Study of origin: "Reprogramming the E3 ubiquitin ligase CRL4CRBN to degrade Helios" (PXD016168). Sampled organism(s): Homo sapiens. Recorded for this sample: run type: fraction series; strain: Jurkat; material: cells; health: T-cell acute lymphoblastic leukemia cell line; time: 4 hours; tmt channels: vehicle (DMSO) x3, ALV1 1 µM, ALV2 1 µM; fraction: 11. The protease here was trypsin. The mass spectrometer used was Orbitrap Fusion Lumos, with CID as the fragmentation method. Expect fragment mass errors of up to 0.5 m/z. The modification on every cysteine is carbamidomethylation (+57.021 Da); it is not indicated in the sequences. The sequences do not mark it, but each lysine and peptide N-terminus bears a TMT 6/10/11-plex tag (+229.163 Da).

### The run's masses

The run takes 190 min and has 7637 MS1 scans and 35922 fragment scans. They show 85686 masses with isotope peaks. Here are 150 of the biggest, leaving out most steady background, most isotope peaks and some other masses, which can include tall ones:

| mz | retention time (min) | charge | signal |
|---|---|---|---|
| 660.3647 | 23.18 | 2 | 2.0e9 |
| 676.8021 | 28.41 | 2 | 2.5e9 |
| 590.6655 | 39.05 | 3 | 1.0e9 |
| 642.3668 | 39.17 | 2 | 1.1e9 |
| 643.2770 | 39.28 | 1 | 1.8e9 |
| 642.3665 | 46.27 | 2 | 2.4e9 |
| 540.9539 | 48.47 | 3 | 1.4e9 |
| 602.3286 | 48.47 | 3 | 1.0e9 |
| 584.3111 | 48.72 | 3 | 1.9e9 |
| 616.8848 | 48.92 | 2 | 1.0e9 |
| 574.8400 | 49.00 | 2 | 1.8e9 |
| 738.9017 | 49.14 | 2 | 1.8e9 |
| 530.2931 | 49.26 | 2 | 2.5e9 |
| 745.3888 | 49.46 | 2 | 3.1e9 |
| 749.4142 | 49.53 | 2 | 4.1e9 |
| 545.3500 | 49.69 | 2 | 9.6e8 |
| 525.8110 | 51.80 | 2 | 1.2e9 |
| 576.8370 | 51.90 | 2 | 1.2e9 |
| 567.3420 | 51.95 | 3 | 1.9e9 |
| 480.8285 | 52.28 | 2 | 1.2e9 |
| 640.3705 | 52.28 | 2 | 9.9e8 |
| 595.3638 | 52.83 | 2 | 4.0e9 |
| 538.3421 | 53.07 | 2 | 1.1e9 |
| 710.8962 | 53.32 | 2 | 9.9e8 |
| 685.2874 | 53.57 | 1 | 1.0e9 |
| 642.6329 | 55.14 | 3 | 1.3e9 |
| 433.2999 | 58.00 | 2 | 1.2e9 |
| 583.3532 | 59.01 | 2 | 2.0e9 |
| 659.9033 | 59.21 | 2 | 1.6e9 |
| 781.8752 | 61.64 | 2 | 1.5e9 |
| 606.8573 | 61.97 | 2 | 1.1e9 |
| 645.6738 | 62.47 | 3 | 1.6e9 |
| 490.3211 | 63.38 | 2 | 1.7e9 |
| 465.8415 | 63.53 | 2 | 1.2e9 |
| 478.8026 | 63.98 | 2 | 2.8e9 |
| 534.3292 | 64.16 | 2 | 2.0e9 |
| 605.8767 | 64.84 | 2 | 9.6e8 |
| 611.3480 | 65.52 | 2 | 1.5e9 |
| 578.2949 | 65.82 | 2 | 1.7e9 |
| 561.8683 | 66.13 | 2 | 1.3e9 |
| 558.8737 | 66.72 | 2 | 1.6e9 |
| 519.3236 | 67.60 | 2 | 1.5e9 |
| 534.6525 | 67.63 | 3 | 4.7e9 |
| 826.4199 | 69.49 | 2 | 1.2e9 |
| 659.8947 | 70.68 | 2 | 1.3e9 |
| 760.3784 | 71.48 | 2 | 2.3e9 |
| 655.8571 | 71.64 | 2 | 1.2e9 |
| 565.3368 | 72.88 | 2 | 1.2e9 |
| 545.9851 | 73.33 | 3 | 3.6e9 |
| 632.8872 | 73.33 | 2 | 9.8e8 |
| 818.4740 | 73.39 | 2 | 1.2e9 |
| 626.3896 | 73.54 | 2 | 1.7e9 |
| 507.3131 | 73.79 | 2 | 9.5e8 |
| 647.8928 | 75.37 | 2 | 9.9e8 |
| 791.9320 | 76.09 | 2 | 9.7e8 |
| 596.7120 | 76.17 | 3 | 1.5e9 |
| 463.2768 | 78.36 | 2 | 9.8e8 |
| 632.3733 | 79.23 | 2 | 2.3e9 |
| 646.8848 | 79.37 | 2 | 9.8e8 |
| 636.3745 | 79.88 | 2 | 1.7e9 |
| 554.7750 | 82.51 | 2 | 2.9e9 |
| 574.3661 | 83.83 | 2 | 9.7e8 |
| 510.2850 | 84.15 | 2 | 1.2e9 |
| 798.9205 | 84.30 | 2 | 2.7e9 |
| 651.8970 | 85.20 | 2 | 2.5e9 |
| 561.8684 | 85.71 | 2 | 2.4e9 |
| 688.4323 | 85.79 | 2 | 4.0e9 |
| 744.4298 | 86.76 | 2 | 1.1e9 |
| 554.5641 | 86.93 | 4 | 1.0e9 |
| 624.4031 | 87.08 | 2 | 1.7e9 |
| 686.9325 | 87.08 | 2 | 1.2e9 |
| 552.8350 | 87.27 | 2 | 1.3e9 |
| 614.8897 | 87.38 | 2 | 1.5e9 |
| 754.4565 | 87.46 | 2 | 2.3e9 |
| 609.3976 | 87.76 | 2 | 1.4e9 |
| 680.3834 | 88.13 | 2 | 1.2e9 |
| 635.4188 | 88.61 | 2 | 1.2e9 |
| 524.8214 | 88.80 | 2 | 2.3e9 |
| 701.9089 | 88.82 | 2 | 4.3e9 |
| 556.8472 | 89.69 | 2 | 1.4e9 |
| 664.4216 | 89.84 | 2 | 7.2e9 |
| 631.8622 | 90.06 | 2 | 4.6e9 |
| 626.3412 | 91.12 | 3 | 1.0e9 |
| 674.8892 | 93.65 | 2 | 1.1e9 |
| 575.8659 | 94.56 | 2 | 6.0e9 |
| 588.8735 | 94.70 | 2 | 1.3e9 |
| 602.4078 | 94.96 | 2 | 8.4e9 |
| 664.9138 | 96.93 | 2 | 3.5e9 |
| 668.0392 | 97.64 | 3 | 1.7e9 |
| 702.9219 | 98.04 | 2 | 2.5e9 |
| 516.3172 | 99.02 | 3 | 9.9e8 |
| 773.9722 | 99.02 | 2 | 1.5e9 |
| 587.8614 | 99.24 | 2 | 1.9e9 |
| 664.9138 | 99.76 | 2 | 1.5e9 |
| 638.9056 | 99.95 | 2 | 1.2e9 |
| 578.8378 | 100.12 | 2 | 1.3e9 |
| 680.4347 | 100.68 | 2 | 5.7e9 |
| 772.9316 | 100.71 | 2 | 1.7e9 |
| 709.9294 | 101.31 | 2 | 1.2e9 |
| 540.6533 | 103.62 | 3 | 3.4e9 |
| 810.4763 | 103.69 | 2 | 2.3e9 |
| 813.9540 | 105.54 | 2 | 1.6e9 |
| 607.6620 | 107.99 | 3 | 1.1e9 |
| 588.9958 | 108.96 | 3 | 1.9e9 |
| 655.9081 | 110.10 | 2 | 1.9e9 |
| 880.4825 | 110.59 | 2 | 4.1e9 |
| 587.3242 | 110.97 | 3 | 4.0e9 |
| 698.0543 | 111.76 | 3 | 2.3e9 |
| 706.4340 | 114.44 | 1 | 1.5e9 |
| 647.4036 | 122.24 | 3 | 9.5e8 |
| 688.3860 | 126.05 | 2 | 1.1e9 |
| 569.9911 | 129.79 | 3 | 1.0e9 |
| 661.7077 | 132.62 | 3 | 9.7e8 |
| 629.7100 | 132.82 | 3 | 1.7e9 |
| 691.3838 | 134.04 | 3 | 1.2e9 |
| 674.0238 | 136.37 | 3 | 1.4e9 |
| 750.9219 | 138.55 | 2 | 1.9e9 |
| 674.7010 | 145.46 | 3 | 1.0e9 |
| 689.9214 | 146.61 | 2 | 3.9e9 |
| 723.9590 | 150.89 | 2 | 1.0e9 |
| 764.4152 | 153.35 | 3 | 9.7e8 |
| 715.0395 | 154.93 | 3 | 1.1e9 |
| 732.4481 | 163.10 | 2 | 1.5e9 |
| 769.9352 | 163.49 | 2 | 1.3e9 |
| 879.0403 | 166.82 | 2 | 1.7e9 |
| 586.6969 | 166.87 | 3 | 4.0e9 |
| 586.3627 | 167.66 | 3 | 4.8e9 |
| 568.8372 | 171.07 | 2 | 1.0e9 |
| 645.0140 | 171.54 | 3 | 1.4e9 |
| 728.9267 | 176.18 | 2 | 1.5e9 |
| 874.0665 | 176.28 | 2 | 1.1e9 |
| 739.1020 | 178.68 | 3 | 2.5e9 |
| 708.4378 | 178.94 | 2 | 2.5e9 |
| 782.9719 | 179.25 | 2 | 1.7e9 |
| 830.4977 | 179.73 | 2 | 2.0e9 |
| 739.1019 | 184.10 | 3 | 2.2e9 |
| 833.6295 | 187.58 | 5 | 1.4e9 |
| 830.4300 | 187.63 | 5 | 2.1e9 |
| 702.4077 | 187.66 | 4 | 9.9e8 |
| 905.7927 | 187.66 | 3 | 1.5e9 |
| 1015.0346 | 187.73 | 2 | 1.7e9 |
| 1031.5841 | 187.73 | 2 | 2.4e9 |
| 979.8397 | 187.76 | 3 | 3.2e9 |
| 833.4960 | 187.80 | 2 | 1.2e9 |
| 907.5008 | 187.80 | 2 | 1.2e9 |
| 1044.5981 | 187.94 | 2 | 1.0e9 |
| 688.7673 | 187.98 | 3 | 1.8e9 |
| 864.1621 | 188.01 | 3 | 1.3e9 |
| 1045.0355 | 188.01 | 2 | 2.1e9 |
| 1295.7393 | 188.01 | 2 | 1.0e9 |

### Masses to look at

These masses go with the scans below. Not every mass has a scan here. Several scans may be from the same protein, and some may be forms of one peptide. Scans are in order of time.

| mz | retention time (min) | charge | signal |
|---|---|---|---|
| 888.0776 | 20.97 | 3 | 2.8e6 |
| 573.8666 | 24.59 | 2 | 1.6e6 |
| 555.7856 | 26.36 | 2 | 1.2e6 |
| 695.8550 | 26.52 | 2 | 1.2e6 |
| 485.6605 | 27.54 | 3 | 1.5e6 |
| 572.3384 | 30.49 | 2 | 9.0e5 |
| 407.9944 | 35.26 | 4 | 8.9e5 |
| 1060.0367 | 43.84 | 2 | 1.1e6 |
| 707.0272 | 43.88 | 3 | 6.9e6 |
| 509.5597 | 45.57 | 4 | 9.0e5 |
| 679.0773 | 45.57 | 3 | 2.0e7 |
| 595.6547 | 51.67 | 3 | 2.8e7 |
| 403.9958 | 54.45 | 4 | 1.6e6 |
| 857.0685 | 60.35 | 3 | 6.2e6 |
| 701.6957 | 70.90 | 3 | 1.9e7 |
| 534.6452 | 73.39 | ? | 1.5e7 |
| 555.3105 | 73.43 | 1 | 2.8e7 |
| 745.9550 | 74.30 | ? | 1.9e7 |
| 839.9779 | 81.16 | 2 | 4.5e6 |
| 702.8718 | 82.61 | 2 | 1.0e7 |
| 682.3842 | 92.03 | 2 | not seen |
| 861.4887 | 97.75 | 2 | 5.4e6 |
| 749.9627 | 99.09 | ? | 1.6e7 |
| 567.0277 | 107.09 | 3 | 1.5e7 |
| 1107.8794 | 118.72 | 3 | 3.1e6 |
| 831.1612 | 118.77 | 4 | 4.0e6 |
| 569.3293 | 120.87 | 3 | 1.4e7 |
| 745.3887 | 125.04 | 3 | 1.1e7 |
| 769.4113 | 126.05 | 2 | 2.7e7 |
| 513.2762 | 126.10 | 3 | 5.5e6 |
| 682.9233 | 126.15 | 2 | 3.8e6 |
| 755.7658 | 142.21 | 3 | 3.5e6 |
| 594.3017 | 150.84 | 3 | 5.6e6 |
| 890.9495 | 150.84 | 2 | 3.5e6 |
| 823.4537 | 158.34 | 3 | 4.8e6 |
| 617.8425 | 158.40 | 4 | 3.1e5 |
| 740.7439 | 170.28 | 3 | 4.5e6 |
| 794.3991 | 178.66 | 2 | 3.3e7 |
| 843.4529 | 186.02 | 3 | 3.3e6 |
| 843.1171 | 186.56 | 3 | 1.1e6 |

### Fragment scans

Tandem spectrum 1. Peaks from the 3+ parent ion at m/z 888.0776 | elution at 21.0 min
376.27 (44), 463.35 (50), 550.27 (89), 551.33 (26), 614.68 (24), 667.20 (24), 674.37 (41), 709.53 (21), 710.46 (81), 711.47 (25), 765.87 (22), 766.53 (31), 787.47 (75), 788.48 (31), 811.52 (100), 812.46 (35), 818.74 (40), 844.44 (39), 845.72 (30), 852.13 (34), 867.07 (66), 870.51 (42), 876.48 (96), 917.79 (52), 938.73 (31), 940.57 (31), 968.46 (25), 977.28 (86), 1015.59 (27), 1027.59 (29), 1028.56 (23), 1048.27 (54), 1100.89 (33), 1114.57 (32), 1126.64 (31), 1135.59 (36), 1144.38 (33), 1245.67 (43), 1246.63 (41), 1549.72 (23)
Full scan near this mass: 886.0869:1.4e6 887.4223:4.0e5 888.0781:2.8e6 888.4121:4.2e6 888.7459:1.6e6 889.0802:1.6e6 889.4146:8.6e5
Suggested sequence: N(+0.98)SNQLGGNTESSESSETCSSK
Estimated confidence: 0.50
Alternatives: NSN(+0.98)QLGGNTESSESSETCSSK (0.35); NSNQ(+0.98)LGGNTESSESSETCSSK (0.15)
From: CCR4-NOT transcription complex subunit 10 (CNOT10, Q9H9A5)
Fragment assignments for the leading candidate: y1 376.27, y2 463.35, y3 550.27, y3 isotope 551.33, b11^2+ 667.20, b4 674.37, y11^2+ 709.53, y4 or b12^2+ 710.46, b13-H2O^2+ 765.87, b5 787.47, b5 isotope 788.48, y5 811.52, y5 isotope 812.46, b14^2+ 818.74, b6 844.44, y16^2+ 938.73, y6 940.57, b17^2+ 977.28, b8 1015.59, y7 1027.59, y7 isotope 1028.56, b19^2+ 1100.89, y8 1114.57, b20^2+ 1144.38, b10 1245.67, b10 isotope 1246.63

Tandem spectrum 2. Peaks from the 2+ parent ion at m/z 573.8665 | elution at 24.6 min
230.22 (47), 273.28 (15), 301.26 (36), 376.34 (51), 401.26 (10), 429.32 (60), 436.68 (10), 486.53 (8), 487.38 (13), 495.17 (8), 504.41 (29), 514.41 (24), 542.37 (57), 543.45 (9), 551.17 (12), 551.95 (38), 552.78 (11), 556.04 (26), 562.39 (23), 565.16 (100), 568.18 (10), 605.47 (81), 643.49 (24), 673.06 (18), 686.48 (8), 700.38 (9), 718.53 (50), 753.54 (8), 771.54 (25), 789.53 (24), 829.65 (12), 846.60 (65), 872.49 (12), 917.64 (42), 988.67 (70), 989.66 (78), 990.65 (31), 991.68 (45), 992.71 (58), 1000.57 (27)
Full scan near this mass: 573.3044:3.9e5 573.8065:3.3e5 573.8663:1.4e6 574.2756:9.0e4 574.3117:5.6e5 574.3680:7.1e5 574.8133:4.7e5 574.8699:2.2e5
Suggested sequence: QATLGAK
Estimated confidence: 0.40
Fragment assignments: y1 376.34, a2 401.26, b2 429.32, y3-NH3 487.38, y3 504.41, precursor-H2O^2+ 565.16, b4 643.49, b5 700.38, y5 718.53, b6-H2O 753.54, b6 771.54, y6 789.53

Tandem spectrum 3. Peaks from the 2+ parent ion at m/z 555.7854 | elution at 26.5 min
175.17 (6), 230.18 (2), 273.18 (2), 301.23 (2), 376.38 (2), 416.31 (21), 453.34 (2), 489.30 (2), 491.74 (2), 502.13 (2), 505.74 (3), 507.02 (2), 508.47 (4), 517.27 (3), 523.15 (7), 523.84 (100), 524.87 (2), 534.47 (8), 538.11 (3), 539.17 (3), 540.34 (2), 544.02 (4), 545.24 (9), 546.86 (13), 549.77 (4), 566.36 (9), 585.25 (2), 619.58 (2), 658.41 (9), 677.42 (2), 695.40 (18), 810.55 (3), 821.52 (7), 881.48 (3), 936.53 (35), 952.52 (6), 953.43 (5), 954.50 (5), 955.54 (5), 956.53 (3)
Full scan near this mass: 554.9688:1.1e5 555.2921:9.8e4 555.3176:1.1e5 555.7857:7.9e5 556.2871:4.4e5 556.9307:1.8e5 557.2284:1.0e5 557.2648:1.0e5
Suggested sequence: ADELYDR
Estimated confidence: 0.99
From: Puratrophin-1 (PLEKHG4, Q58EX7)
Fragment assignments: y1 175.17, b1 301.23, b2 416.31, y3 453.34, a3 517.27, b3 545.24, precursor-H2O^2+ 546.86, y4 566.36, b4 658.41, y5-H2O 677.42, y5 695.40, y6 810.55, b5 821.52, b6 936.53

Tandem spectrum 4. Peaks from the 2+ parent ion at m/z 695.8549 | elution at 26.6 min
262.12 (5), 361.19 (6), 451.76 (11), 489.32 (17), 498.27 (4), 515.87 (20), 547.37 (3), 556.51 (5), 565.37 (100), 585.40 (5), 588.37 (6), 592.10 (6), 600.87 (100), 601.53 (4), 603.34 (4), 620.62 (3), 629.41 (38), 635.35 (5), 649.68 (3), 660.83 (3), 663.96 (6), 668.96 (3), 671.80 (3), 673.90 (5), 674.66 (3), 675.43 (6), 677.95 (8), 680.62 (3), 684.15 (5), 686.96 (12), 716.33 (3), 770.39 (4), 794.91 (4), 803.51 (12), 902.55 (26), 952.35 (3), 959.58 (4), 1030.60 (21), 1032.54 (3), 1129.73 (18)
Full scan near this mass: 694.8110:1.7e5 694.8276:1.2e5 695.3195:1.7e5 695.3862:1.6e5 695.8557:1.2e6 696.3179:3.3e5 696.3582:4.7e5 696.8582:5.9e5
Suggested sequence: ESTGAQVQVAGD
Estimated confidence: 0.99
From: Poly(rC)-binding protein 1 (PCBP1, Q15365) (or a close relative)
Fragment assignments: y3 262.12, y4 361.19, y5 489.32, b3 547.37, y6 588.37, b5 675.43, precursor-H2O^2+ 686.96, y7 716.33, y8-NH3 770.39, b6 803.51, b7 902.55, b8 1030.60, y11 1032.54, b9 1129.73

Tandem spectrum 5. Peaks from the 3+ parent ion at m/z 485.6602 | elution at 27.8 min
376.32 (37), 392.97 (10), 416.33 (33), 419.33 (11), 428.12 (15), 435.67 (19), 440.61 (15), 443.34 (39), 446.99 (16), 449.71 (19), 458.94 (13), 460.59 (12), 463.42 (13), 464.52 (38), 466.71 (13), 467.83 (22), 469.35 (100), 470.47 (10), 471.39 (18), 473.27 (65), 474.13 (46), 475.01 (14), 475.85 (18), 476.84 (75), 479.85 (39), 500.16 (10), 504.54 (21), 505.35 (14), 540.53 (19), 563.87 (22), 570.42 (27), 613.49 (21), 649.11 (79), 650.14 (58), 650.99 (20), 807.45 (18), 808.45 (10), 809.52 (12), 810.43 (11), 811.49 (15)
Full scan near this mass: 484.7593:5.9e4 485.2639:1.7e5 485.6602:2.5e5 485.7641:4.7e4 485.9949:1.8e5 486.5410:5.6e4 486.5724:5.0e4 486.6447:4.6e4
Suggested sequence: VQAKPPK
Estimated confidence: 0.99
From: Chromodomain-helicase-DNA-binding protein 1 (CHD1, O14646)
Fragment assignments: y1 376.32, b4^2+ 443.34, y4^2+ 464.52, y2 473.27, precursor-H2O^3+ 479.85, y5^2+ 500.16, b6^2+ 540.53, y6^2+ 563.87, y3 570.42

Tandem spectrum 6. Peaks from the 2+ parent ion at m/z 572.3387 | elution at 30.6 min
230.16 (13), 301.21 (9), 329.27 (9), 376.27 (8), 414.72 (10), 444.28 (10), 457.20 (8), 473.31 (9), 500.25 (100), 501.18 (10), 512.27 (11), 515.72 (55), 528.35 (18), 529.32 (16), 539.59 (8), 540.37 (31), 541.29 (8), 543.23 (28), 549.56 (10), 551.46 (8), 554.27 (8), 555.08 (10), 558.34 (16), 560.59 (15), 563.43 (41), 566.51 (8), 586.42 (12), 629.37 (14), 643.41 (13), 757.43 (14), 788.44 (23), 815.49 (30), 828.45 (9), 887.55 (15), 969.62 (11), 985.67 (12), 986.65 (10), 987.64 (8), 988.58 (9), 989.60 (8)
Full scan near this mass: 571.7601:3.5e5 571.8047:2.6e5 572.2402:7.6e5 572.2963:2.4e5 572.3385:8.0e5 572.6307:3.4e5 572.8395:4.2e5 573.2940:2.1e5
Suggested sequence: VSGIGPSAAR
Estimated confidence: 0.99
From: DNA polymerase beta (POLB, P06746)
Fragment assignments: a1 301.21, b1 329.27, b3 473.31, y6-H2O 540.37, y6 558.34, precursor-H2O^2+ 563.43, b4 586.42, b5 643.41, y9 815.49, b9 969.62

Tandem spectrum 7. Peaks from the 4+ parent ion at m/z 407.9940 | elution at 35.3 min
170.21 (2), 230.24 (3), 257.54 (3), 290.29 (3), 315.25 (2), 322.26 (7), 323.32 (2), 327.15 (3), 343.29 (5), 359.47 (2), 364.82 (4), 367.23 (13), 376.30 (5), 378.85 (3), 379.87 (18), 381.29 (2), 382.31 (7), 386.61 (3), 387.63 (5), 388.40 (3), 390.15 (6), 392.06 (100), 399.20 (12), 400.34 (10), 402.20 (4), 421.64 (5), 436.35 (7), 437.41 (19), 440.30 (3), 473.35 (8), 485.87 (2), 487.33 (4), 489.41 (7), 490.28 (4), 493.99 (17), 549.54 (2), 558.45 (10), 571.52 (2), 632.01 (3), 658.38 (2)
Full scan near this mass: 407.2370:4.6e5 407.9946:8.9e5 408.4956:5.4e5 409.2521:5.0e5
Suggested sequence: HM(+15.99)EIDIIKR
Estimated confidence: 0.99
From: Vacuolar protein sorting-associated protein 26B (VPS26B, Q4G0F5)
Fragment assignments: b1 367.23, b4^2+ 378.85, y4^2+ 379.87, b5^2+ 436.35, y5^2+ 437.41, y6^2+ 493.99, y7^2+ 558.45, y8^2+ 632.01

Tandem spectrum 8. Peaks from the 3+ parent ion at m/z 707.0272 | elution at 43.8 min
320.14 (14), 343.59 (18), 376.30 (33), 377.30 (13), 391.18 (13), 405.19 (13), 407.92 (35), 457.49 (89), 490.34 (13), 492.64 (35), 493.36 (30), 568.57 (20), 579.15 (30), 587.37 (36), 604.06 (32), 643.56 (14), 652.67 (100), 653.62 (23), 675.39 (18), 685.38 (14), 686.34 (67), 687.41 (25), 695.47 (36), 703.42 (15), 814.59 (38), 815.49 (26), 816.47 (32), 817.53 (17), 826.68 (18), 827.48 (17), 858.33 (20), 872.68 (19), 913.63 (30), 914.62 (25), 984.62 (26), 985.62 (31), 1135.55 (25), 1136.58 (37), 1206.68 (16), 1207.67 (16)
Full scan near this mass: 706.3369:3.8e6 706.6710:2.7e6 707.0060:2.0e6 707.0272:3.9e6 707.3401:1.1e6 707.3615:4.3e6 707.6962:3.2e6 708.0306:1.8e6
Suggested sequence: TGAQVQVAGDM(+15.99)LPNSTER
Estimated confidence: 0.99
From: Poly(rC)-binding protein 1 (PCBP1, Q15365) (or a close relative)
Fragment assignments: y3 405.19, b6^2+ 407.92, b7^2+ 457.49, y10^2+ 568.57, b10^2+ 579.15, b4 587.37, y11^2+ 604.06, b11-H2O^2+ 643.56, b11^2+ 652.67, y6-H2O 685.38, b5 or y6-NH3 686.34, y6 703.42, b14^2+ or b6 814.59, y7 816.47, y7 isotope 817.53, b7 913.63, b8 984.62, y10 1135.55, y11 1206.68

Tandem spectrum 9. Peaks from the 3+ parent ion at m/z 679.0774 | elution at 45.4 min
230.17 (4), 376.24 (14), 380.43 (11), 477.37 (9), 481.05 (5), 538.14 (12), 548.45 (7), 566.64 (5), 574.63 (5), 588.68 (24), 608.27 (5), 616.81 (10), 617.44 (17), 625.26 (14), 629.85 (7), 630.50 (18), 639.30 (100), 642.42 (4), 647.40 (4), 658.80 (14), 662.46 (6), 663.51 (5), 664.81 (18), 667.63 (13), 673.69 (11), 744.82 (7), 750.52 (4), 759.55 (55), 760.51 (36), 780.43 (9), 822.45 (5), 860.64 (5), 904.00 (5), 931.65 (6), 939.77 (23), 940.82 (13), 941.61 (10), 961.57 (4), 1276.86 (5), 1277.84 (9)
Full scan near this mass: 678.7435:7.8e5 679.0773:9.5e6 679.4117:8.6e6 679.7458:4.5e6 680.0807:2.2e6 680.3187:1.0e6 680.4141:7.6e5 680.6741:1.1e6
Suggested sequence: YKPLNTTPNATK
Estimated confidence: 0.99
From: Serine/threonine-protein phosphatase 1 regulatory subunit 10 (PPP1R10, Q96QC0)
Fragment assignments: y1 376.24, y5^2+ 380.43, y2 477.37, b4^2+ 481.05, b5^2+ or y8^2+ 538.14, y3 548.45, b6^2+ 588.68, b7-H2O^2+ 629.85, b7^2+ 639.30, y4 662.46, b9^2+ 744.82, b2 750.52, y5 759.55, b10^2+ 780.43, y6 860.64, y7 961.57, b7 1276.86

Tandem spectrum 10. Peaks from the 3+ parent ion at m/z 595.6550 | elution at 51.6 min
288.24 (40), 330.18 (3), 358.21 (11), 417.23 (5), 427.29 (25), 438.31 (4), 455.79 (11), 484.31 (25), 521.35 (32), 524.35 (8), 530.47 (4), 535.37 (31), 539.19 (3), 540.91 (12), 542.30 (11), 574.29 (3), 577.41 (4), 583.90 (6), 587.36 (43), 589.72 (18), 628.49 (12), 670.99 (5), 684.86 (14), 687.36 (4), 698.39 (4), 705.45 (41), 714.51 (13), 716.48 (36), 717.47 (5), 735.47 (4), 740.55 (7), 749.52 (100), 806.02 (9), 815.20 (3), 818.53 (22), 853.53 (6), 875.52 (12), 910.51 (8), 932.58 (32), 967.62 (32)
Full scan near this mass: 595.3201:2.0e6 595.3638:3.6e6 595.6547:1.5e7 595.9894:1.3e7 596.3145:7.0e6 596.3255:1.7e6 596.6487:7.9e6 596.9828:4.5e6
Suggested sequence: QPSYIGGHEGLELR
Estimated confidence: 0.99
From: Chromodomain-helicase-DNA-binding protein 1 (CHD1, O14646)
Fragment assignments: y2 288.24, a1 330.18, b1 358.21, y3 417.23, a2 or y7^2+ 427.29, y8^2+ 455.79, y9^2+ 484.31, b3-H2O 524.35, y4 530.47, b8^2+ 535.37, y10^2+ 540.91, b3 542.30, y5 587.36, precursor-H2O^3+ 589.72, b10^2+ 628.49, b11^2+ 684.86, b4-H2O 687.36, y6-H2O 698.39, b4 705.45, y13^2+ 714.51, y6 716.48, y6 isotope 717.47, b12-H2O^2+ 740.55, b12^2+ 749.52, b13^2+ 806.02, b5 818.53, y7 853.53, b6 875.52, y8 910.51, b7 932.58, y9 967.62

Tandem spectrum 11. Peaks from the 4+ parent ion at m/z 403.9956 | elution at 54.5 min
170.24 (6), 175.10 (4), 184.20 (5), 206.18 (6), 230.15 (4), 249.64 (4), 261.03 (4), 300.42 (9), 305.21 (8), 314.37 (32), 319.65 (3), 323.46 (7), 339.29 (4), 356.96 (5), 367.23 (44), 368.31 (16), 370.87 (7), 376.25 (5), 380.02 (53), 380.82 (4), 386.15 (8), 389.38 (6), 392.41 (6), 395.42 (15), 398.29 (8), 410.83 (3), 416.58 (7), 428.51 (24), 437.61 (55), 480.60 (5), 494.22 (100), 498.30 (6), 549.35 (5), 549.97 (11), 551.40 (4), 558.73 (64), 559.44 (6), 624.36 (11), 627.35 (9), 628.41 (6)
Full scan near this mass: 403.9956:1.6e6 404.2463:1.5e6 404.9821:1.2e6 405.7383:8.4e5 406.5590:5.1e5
Relative to scan 7, the neutral mass is about 15.99 Da lighter. The peaks in common include scan 7's b1, y4^2+, y5^2+, y6^2+ and y7^2+. Shifted by that mass, divided by the ion's charge: that scan's y8^2+ to 624.36.
Suggested sequence: HMEIDIIKR
Estimated confidence: 0.99
From: Vacuolar protein sorting-associated protein 26B (VPS26B, Q4G0F5)
Fragment assignments: y1 175.10, b3^2+ 314.37, a1 339.29, b1 367.23, y4^2+ 380.02, b5^2+ or y5-H2O^2+ 428.51, y5^2+ 437.61, y6^2+ 494.22, b2 498.30, y7^2+ 558.73, y8^2+ 624.36, b3 627.35

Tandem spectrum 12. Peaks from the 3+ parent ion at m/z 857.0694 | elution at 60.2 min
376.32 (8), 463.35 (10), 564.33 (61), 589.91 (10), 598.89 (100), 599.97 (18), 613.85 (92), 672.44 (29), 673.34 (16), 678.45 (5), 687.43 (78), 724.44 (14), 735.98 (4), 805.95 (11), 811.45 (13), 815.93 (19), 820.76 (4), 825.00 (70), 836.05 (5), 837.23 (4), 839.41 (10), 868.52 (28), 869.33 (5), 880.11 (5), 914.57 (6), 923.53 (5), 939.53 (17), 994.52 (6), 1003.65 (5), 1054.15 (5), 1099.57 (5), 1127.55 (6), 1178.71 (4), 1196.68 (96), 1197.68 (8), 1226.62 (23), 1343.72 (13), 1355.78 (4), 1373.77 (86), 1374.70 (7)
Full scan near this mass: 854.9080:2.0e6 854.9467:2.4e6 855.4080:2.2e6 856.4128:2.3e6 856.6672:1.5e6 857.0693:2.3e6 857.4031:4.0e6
Suggested sequence: LHGEGCEDVFPCAGSCTSK
Estimated confidence: 0.99
From: Inositol polyphosphate-4-phosphatase type I A (INPP4A, Q96PE3)
Fragment assignments: y1 376.32, y2 463.35, y3 564.33, y9-H2O^2+ 589.91, y9^2+ 598.89, b9^2+ 613.85, y10^2+ 672.44, b10-H2O^2+ 678.45, b10^2+ 687.43, y4 724.44, b11^2+ 735.98, y5 811.45, b12^2+ 815.93, y6 868.52, y6 isotope 869.33, b14^2+ 880.11, b15-H2O^2+ 914.57, b15^2+ 923.53, y7 939.53, b16^2+ 1003.65, b17^2+ 1054.15, y8 1099.57, b8 1127.55, y9 1196.68, y9 isotope 1197.68, b9 1226.62, y10 1343.72, b10 1373.77, b10 isotope 1374.70

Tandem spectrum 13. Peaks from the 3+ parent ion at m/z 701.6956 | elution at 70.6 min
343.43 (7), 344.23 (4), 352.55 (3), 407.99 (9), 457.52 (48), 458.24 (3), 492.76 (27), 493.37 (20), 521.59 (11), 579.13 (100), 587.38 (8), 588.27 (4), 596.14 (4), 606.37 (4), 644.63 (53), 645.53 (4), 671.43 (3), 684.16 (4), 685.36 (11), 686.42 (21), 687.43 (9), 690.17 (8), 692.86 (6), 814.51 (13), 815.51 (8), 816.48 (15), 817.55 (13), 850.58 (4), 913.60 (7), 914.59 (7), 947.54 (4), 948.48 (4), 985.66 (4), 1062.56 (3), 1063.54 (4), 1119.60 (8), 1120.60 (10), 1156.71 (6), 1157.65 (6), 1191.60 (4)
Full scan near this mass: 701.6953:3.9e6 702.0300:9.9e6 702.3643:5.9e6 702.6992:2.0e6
Compared with scan 8, the neutral mass is about 15.99 Da lighter. Shared peaks include that scan's b4, b6^2+, b7, b7^2+, b10^2+ and y7. Shifted by that mass, divided by the ion's charge: scan 8's b11^2+ to 644.63, y10 to 1119.60.
Suggested sequence: TGAQVQVAGDMLPNSTER
Estimated confidence: 0.99
From: Poly(rC)-binding protein 1 (PCBP1, Q15365) (or a close relative)
Fragment assignments: b6^2+ 407.99, b7^2+ 457.52, b8^2+ 492.76, b9^2+ 521.59, b10^2+ 579.13, b4 587.38, y5 606.37, b11^2+ 644.63, y6-H2O 685.36, b5 686.42, b5 isotope 687.43, b6 814.51, b6 isotope 815.51, y7 816.48, b7 913.60, y8 947.54, y9 1062.56, y10 1119.60, b10 1156.71

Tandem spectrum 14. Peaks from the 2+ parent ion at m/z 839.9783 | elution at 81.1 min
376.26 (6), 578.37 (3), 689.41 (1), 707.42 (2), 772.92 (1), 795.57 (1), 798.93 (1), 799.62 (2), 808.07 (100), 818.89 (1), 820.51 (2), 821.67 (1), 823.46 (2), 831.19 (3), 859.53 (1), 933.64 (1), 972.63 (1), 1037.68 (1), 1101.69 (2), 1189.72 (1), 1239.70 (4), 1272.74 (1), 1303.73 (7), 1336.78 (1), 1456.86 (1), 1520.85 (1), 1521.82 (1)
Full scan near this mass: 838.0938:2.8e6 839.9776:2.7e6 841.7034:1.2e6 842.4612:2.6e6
Suggested sequence: LM(+15.99)QQLLESDK
Estimated confidence: 0.99
From: Stalled ribosome sensor GCN1 (GCN1, Q92616)
Fragment assignments: y1 376.26, y3 578.37, y4 707.42, precursor-H2O^2+ 831.19, b5 859.53, b6 972.63, b7 1101.69, b9 1303.73

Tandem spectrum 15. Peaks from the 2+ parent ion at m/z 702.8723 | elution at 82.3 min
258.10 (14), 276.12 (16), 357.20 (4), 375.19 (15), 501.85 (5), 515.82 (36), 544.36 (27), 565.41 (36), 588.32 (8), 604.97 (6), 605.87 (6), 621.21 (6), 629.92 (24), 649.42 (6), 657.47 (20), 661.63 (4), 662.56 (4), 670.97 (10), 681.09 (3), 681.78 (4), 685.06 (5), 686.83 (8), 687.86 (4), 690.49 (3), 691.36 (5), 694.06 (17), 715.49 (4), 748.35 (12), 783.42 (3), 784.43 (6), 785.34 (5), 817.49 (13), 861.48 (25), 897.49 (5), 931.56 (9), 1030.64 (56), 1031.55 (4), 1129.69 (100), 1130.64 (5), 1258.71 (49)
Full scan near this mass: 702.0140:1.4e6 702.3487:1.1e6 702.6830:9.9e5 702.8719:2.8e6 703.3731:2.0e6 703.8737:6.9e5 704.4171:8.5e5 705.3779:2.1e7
Suggested sequence: NTVLCNVVEQ
Estimated confidence: 0.99
From: E3 ubiquitin/ISG15 ligase TRIM25 (TRIM25, Q14258)
Fragment assignments: y2-H2O 258.10, y2 276.12, y3-H2O 357.20, y3 375.19, b3 544.36, y5 588.32, b4 657.47, precursor-H2O^2+ 694.06, y6 748.35, b5 817.49, y7 861.48, b6 931.56, b7 1030.64, b7 isotope 1031.55, b8 1129.69, b8 isotope 1130.64, b9 1258.71

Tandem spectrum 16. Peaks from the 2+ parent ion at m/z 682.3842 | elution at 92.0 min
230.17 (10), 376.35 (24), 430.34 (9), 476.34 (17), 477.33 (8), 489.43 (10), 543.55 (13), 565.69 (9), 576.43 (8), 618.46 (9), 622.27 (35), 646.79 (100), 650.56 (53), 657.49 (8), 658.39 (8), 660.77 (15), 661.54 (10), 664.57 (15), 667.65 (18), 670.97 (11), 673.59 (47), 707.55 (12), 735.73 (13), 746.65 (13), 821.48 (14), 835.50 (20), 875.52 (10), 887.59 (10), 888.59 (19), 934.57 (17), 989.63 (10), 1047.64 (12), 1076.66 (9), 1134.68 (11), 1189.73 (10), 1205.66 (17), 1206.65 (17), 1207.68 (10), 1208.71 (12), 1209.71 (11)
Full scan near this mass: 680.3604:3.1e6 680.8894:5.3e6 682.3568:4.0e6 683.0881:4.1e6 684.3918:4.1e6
Suggested sequence: SILNSMNSLR
Estimated confidence: 0.99
From: Kelch-like protein 12 (KLHL12, Q53G59)
Fragment assignments: b2 430.34, y4 489.43, b3 543.55, b4 657.49, precursor-H2O^2+ 673.59, y6 707.55, y7 821.48, b6 875.52, y8 934.57, b7 989.63, y9 1047.64, b8 1076.66, b9 1189.73

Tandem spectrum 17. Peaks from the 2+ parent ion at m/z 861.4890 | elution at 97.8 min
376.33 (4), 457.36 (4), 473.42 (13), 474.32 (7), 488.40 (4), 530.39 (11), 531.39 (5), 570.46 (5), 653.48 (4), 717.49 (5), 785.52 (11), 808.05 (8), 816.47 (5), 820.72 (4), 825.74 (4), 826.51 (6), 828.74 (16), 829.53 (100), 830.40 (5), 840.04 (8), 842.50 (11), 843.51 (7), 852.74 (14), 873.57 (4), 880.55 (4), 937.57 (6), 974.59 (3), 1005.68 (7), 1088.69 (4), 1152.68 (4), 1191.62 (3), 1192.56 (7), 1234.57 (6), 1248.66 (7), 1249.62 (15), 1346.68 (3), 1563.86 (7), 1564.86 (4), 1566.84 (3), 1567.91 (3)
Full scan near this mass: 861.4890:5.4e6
Suggested sequence: NILM(+15.99)YGPPGTGK
Estimated confidence: 0.99
From: ATPase family AAA domain-containing protein 3A (ATAD3A, Q9NVI7)
Fragment assignments: y1 376.33, b2 457.36, b3 570.46, b4 717.49, y6 785.52, y7 842.50, y7 isotope 843.51, precursor-H2O^2+ 852.74, b5 880.55, b6 937.57, y8 1005.68, y9 1152.68, y10-NH3 1248.66, b11 1346.68

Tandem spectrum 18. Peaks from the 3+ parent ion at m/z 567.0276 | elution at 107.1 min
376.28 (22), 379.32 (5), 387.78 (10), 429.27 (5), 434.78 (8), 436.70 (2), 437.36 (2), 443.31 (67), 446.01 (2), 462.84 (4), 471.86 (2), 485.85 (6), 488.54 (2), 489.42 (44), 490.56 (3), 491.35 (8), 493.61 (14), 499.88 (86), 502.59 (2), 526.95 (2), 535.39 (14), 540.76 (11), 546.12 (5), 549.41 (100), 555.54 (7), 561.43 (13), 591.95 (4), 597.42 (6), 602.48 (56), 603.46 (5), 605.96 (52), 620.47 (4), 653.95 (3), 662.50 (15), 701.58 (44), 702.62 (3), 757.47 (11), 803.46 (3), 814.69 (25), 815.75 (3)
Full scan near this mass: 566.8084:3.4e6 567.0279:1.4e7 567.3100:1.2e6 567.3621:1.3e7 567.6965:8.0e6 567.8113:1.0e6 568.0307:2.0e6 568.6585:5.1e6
Suggested sequence: YLNHQLVIIK
Estimated confidence: 0.99
From: Centrosomal protein of 152 kDa (CEP152, O94986)
Fragment assignments: y1 376.28, b4^2+ 379.32, b5^2+ 443.31, y6^2+ 471.86, y2 489.42, y2 isotope 490.56, b6^2+ 499.88, b7^2+ 549.41, precursor-H2O^3+ 561.43, y3 602.48, b8^2+ 605.96, b3 620.47, b9^2+ 662.50, y4 701.58, y4 isotope 702.62, b4 757.47, y5 814.69, y5 isotope 815.75

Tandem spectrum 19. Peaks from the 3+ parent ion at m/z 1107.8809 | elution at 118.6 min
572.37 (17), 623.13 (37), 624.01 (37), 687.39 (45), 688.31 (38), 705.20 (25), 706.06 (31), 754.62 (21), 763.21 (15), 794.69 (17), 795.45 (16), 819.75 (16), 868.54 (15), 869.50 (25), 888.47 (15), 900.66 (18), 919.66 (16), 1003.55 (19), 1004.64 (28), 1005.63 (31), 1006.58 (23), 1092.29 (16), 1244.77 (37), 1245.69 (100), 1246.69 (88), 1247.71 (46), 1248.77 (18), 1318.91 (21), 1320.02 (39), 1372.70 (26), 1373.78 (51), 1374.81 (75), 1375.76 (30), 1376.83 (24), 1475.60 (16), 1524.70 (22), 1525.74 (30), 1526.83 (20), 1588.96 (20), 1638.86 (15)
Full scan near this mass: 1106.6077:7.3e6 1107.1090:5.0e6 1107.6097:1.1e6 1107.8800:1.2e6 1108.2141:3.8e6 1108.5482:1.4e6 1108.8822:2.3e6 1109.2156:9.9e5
Suggested sequence: VQDDGGSDQNYDIVTIGAPAAHCQGFK
Estimated confidence: 0.90
From: Inositol polyphosphate-4-phosphatase type I A (INPP4A, Q96PE3)
Fragment assignments: b3 572.37, y9^2+ 623.13, b4 687.39, y5 868.54, b7 888.47, b8 1003.55, y6 1005.63, y6 isotope 1006.58, y9 1244.77, b10 1245.69, b10 isotope 1246.69, y11 1372.70

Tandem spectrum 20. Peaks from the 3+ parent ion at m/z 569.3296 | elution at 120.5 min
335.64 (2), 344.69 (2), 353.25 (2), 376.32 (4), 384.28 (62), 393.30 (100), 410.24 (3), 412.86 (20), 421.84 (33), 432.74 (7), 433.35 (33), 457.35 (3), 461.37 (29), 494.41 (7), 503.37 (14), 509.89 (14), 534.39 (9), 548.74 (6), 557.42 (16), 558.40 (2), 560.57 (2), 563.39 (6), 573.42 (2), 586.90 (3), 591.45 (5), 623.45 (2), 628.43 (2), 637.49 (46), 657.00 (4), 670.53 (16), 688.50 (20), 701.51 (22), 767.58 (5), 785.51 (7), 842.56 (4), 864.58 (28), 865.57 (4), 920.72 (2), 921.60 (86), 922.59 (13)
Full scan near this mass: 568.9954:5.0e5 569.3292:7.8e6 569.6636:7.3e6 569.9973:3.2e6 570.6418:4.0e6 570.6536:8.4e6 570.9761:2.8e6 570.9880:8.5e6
Relative to scan 17, the neutral mass is about 16.00 Da lighter. Shared peaks include that scan's b2, y1, y6 and y7. Moved by the same mass: scan 17's b4 to 701.51, b5 to 864.58, b6 to 921.60.
Suggested sequence: NILMYGPPGTGK
Estimated confidence: 0.99
From: ATPase family AAA domain-containing protein 3A (ATAD3A, Q9NVI7)
Fragment assignments: y1 376.32, y6-H2O^2+ 384.28, y6^2+ 393.30, y7-H2O^2+ 412.86, y7^2+ 421.84, y2 433.35, b2 457.35, b6^2+ 461.37, y8-H2O^2+ 494.41, y8^2+ 503.37, b7^2+ 509.89, y3 534.39, b9^2+ 586.90, y4 591.45, b10^2+ 637.49, b11-H2O^2+ 657.00, y5-H2O 670.53, y5 688.50, b4 701.51, y6-H2O 767.58, y6 785.51, y7 842.56, b5 864.58, b5 isotope 865.57, b6 921.60, b6 isotope 922.59

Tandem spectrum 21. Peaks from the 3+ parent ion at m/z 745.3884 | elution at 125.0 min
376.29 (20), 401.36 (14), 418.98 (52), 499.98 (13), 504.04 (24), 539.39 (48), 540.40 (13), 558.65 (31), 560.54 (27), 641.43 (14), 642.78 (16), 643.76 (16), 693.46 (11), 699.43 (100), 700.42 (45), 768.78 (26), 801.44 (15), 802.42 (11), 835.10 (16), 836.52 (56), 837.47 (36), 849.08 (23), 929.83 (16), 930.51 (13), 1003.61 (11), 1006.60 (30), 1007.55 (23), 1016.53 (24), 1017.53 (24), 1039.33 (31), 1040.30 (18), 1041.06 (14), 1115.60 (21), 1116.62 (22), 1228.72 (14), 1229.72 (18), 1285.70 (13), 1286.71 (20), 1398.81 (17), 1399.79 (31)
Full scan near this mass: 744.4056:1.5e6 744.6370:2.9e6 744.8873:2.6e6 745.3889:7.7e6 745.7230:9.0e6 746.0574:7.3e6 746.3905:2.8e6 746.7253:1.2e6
Suggested sequence: FTYCSQVLGLHCYK
Estimated confidence: 0.99
From: E3 ubiquitin/ISG15 ligase TRIM25 (TRIM25, Q14258)
Fragment assignments: y1 376.29, y4^2+ 418.98, y6^2+ 504.04, y2 539.39, y2 isotope 540.40, b7^2+ 558.65, y7^2+ 560.54, b3 641.43, b9^2+ 643.76, y3 699.43, y3 isotope 700.42, b11^2+ 768.78, b4 801.44, y4 836.52, y4 isotope 837.47, y13^2+ or b13^2+ 929.83, y6 1006.60, y6 isotope 1007.55, b6 1016.53, b7 1115.60, b8 1228.72, b9 1285.70, b10 1398.81

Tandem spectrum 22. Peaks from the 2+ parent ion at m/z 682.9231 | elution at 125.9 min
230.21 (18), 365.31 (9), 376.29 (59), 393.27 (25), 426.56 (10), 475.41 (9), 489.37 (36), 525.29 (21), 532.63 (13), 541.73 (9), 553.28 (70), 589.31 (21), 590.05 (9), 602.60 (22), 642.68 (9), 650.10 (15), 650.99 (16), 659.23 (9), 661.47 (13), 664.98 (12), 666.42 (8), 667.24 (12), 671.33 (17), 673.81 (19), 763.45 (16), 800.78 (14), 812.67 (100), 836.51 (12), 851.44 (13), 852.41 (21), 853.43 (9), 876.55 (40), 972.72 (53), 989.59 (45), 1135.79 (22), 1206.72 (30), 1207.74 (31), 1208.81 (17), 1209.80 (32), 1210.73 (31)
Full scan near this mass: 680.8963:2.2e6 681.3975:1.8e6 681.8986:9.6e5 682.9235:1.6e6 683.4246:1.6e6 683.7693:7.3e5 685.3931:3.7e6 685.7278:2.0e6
Suggested sequence: YCPLLIK
Estimated confidence: 0.99
From: Protein zer-1 homolog (ZER1, Q7Z7L7)
Fragment assignments: a1 365.31, y1 376.29, b1 393.27, y2 489.37, a2 525.29, b2 553.28, y3 602.60, precursor-H2O^2+ 673.81, b4 763.45, y5 812.67, b5 876.55, y6 972.72, b6 989.59

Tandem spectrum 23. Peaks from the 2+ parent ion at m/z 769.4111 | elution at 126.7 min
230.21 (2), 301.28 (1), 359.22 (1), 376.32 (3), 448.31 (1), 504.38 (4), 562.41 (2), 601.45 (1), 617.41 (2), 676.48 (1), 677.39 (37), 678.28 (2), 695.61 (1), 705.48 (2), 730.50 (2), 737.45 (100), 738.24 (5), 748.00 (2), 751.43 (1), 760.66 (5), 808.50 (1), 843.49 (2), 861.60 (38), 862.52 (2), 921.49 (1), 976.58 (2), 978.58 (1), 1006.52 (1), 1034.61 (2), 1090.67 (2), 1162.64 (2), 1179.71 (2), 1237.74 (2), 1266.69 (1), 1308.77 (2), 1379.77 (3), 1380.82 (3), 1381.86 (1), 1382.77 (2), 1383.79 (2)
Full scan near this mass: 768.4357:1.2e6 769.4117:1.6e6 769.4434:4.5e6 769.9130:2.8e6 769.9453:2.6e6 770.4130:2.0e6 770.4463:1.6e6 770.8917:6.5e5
Suggested sequence: ELEEIYM(+15.99)LPR
Estimated confidence: 0.90
From: Chromodomain-helicase-DNA-binding protein 1 (CHD1, O14646) (or a close relative)
Fragment assignments: b4 730.50, precursor-H2O^2+ 760.66, b5 843.49, b6 1006.52, y9-NH3 1162.64, b8 1266.69

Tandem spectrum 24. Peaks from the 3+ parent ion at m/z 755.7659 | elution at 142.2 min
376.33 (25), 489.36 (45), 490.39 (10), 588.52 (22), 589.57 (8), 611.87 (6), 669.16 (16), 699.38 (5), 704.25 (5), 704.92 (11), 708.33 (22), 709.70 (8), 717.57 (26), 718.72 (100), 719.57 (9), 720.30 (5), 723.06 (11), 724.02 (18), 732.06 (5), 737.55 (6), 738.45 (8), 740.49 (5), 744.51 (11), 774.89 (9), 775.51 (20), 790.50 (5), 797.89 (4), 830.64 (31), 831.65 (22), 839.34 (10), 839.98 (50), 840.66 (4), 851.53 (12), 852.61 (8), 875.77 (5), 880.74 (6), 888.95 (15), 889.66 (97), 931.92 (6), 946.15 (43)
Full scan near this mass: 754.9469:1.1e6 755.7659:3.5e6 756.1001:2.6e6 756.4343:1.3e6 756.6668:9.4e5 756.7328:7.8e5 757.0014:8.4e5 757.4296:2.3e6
Suggested sequence: HIGSINPNCNVLEVIK
Estimated confidence: 0.99
From: [Pyruvate dehydrogenase (acetyl-transferring)] kinase isozyme 1, mitochondrial (PDK1, Q15118)
Fragment assignments: y1 376.33, y2 489.36, y2 isotope 490.39, y3 588.52, y3 isotope 589.57, b9^2+ 611.87, b10^2+ 669.16, y10^2+ 708.33, y4 717.57, b11^2+ 718.72, b5 737.55, b12^2+ 774.89, y5 830.64, b13^2+ 839.34, b6 851.53, b14^2+ 888.95

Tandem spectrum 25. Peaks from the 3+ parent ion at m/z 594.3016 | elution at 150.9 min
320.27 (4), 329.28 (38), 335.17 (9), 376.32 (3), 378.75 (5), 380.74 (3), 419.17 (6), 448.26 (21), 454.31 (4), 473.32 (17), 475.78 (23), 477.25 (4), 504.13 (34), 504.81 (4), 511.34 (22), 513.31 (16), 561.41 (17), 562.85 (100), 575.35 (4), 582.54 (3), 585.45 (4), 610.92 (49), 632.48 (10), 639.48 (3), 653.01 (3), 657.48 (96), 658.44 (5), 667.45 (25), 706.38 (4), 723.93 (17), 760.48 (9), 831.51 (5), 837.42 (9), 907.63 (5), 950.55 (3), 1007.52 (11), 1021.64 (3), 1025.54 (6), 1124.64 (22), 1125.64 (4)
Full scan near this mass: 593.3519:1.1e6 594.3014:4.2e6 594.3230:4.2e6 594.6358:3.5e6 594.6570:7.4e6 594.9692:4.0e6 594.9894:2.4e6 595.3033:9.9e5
Suggested sequence: CGQMMLAQALICR
Estimated confidence: 0.99
From: Cysteine protease ATG4A (ATG4A, Q8WYN0)
Fragment assignments: y2 335.17, y6^2+ 380.74, y3 448.26, b6^2+ 475.78, b7^2+ 511.34, y4 561.41, b3 575.35, b9^2+ 610.92, y5 632.48, b10^2+ 667.45, b4 706.38, b11^2+ 723.93, y6 760.48, y7 831.51, b5 837.42, b6 950.55, b7 1021.64

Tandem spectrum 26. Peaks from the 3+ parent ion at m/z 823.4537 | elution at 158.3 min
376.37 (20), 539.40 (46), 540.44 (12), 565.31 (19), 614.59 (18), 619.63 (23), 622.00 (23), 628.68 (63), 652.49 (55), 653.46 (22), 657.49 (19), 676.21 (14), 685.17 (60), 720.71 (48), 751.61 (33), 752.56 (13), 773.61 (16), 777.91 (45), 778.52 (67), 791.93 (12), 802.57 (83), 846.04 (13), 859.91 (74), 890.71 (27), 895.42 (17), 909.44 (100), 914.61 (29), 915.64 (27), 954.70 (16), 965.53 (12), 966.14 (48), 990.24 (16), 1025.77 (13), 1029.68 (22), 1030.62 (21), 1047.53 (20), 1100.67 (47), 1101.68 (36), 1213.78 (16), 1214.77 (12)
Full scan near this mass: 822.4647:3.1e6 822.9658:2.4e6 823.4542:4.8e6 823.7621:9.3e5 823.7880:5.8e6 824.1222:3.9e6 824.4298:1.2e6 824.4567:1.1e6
Suggested sequence: ILESASSNSHLADYVLYK
Estimated confidence: 0.99
From: Alpha-mannosidase 2 (MAN2A1, Q16706)
Fragment assignments: y1 376.37, y2 539.40, y2 isotope 540.44, b10^2+ or y15^3+ 628.68, y3 652.49, y3 isotope 653.46, y9^2+ or b11-H2O^2+ 676.21, b11^2+ 685.17, b12^2+ 720.71, y4 751.61, y4 isotope 752.56, b13^2+ 777.91, a6 802.57, b14^2+ 859.91, b15^2+ 909.44, y5 914.61, b16^2+ 965.53, y6 1029.68, b17^2+ 1047.53, y7 1100.67, y7 isotope 1101.68, y8 1213.78, y8 isotope 1214.77

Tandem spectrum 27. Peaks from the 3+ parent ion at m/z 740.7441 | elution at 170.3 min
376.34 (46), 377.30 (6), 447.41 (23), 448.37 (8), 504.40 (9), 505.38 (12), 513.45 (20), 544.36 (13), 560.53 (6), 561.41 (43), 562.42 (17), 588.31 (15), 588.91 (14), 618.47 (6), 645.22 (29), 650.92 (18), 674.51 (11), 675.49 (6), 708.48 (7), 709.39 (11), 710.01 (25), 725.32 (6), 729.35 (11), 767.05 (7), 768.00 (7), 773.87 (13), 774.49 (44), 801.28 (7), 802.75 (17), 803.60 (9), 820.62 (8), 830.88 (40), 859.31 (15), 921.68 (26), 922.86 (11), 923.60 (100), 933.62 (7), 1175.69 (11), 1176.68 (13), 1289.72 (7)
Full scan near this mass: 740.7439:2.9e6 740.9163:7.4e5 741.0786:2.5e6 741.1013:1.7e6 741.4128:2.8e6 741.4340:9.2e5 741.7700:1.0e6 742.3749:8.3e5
Suggested sequence: YINSPELELEELNAK
Estimated confidence: 0.99
From: [Pyruvate dehydrogenase (acetyl-transferring)] kinase isozyme 1, mitochondrial (PDK1, Q15118)
Fragment assignments: y1 376.34, y1 isotope 377.30, y2 447.41, y2 isotope 448.37, y3-NH3 544.36, y3 561.41, y3 isotope 562.42, b8^2+ or y8^2+ 588.31, b9^2+ 645.22, y4 674.51, y4 isotope 675.49, b10^2+ or y10^2+ 709.39, b11^2+ 773.87, y12^2+ 801.28, b12^2+ 830.88, b6 933.62, b8 1175.69

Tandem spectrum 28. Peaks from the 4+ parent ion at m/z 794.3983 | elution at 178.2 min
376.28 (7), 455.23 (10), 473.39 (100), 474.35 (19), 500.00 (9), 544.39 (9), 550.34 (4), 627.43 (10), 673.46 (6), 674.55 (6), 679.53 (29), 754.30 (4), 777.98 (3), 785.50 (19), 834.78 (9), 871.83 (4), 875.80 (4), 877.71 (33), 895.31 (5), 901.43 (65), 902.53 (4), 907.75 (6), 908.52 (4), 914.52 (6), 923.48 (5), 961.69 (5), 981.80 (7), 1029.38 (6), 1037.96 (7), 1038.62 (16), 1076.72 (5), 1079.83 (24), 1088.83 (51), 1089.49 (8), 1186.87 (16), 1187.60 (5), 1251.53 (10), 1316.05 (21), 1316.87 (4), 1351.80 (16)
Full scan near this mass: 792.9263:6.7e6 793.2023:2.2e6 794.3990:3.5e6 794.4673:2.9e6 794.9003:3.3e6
Suggested sequence: no reliable match

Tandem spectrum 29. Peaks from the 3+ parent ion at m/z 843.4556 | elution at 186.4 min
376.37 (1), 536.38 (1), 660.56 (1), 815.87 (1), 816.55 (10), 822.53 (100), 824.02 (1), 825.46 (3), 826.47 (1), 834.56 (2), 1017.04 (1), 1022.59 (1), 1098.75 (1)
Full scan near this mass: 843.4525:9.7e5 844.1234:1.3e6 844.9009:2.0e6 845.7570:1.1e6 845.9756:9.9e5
Suggested sequence: VEESGYAGFIM(+15.99)PIEVHFK picked at isotope +1
Estimated confidence: 0.55
From: Protein ENL (MLLT1, Q03111), if the peptide is right
Fragment assignments: b8 1022.59

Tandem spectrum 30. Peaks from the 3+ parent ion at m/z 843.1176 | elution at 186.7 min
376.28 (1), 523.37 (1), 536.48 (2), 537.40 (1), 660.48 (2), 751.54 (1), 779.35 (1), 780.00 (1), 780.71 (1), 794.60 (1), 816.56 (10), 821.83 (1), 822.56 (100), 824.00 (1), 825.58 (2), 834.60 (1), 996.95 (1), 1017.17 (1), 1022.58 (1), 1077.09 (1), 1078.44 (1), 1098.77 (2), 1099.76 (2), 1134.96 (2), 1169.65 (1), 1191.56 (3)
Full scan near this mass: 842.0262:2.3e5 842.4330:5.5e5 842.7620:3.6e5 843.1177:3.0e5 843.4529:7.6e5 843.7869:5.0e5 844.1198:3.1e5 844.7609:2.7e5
Suggested sequence: VEESGYAGFIM(+15.99)PIEVHFK
Estimated confidence: 0.90
From: Protein ENL (MLLT1, Q03111)
Fragment assignments: b9 1169.65

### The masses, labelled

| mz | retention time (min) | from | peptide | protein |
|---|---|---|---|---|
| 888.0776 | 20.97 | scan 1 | N(+0.98)SNQLGGNTESSESSETCSSK (site uncertain) | CNOT10 |
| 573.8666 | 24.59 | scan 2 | QATLGAK (only a guess) | - |
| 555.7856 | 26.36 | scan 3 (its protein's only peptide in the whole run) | ADELYDR | PLEKHG4 (rests on one peptide) |
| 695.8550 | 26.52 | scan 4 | ESTGAQVQVAGD | PCBP1 (or a close relative) |
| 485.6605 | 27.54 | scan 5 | VQAKPPK | CHD1 |
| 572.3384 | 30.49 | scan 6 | VSGIGPSAAR | POLB |
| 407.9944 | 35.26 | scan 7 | HM(+15.99)EIDIIKR | VPS26B |
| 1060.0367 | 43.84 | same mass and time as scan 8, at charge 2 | TGAQVQVAGDM(+15.99)LPNSTER | PCBP1 (or a close relative) |
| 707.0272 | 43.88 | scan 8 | TGAQVQVAGDM(+15.99)LPNSTER | PCBP1 (or a close relative) |
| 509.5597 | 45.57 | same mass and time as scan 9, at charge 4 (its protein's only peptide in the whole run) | YKPLNTTPNATK | PPP1R10 (rests on one peptide) |
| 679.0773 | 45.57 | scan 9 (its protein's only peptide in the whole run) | YKPLNTTPNATK | PPP1R10 (rests on one peptide) |
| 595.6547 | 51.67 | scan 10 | QPSYIGGHEGLELR | CHD1 |
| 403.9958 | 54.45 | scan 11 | HMEIDIIKR | VPS26B |
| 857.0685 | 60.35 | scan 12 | LHGEGCEDVFPCAGSCTSK | INPP4A |
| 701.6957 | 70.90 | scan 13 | TGAQVQVAGDMLPNSTER | PCBP1 (or a close relative) |
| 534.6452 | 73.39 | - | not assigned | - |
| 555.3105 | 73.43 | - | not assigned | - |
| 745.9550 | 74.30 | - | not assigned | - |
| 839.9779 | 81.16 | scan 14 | LM(+15.99)QQLLESDK | GCN1 |
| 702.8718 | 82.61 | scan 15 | NTVLCNVVEQ | TRIM25 |
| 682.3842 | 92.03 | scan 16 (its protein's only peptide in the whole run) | SILNSMNSLR | KLHL12 (rests on one peptide) |
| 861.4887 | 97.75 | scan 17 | NILM(+15.99)YGPPGTGK | ATAD3A |
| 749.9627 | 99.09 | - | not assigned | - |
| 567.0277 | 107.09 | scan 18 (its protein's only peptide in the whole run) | YLNHQLVIIK | CEP152 (rests on one peptide) |
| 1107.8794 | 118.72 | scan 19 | VQDDGGSDQNYDIVTIGAPAAHCQGFK | INPP4A |
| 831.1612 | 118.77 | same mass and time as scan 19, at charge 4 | VQDDGGSDQNYDIVTIGAPAAHCQGFK | INPP4A |
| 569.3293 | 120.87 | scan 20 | NILMYGPPGTGK | ATAD3A |
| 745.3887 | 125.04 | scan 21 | FTYCSQVLGLHCYK | TRIM25 |
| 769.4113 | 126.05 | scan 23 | ELEEIYM(+15.99)LPR | CHD1 (or a close relative) |
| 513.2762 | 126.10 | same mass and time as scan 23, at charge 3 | ELEEIYM(+15.99)LPR | CHD1 (or a close relative) |
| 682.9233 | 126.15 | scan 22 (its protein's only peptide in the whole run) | YCPLLIK | ZER1 (rests on one peptide) |
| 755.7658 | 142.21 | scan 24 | HIGSINPNCNVLEVIK | PDK1 |
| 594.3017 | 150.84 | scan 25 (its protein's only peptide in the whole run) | CGQMMLAQALICR | ATG4A (rests on one peptide) |
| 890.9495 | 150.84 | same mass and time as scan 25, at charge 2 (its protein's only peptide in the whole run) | CGQMMLAQALICR | ATG4A (rests on one peptide) |
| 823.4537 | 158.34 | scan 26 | ILESASSNSHLADYVLYK | MAN2A1 |
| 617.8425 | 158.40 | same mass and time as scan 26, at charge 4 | ILESASSNSHLADYVLYK | MAN2A1 |
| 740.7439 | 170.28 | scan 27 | YINSPELELEELNAK | PDK1 |
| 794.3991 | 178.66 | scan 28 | not assigned | - |
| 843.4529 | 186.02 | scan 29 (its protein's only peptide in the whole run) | VEESGYAGFIM(+15.99)PIEVHFK picked at isotope +1 (uncertain) | MLLT1, if the peptide is right (rests on one peptide) |
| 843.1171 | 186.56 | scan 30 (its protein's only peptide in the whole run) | VEESGYAGFIM(+15.99)PIEVHFK | MLLT1 (rests on one peptide) |

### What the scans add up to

- Scans 4, 8 and 13: 2 peptides of Poly(rC)-binding protein 1 (PCBP1, Q15365). These scans cover residues 125-144 of its 356 residues. Each could also come from a close relative.
- Scans 5, 10 and 23: 3 peptides of Chromodomain-helicase-DNA-binding protein 1 (CHD1, O14646). These scans cover residues 74-80, 469-482 and 1063-1072 of its 1710 residues. 1 of the peptides could also come from a close relative.
- Scans 12 and 19: 2 peptides of Inositol polyphosphate-4-phosphatase type I A (INPP4A, Q96PE3). These scans cover residues 345-371 and 554-572 of its 977 residues.
- Scans 15 and 21: 2 peptides of E3 ubiquitin/ISG15 ligase TRIM25 (TRIM25, Q14258). These scans cover residues 66-75 and 495-508 of its 630 residues.
- Scans 24 and 27: 2 peptides of [Pyruvate dehydrogenase (acetyl-transferring)] kinase isozyme 1, mitochondrial (PDK1, Q15118). These scans cover residues 215-230 and 244-258 of its 436 residues.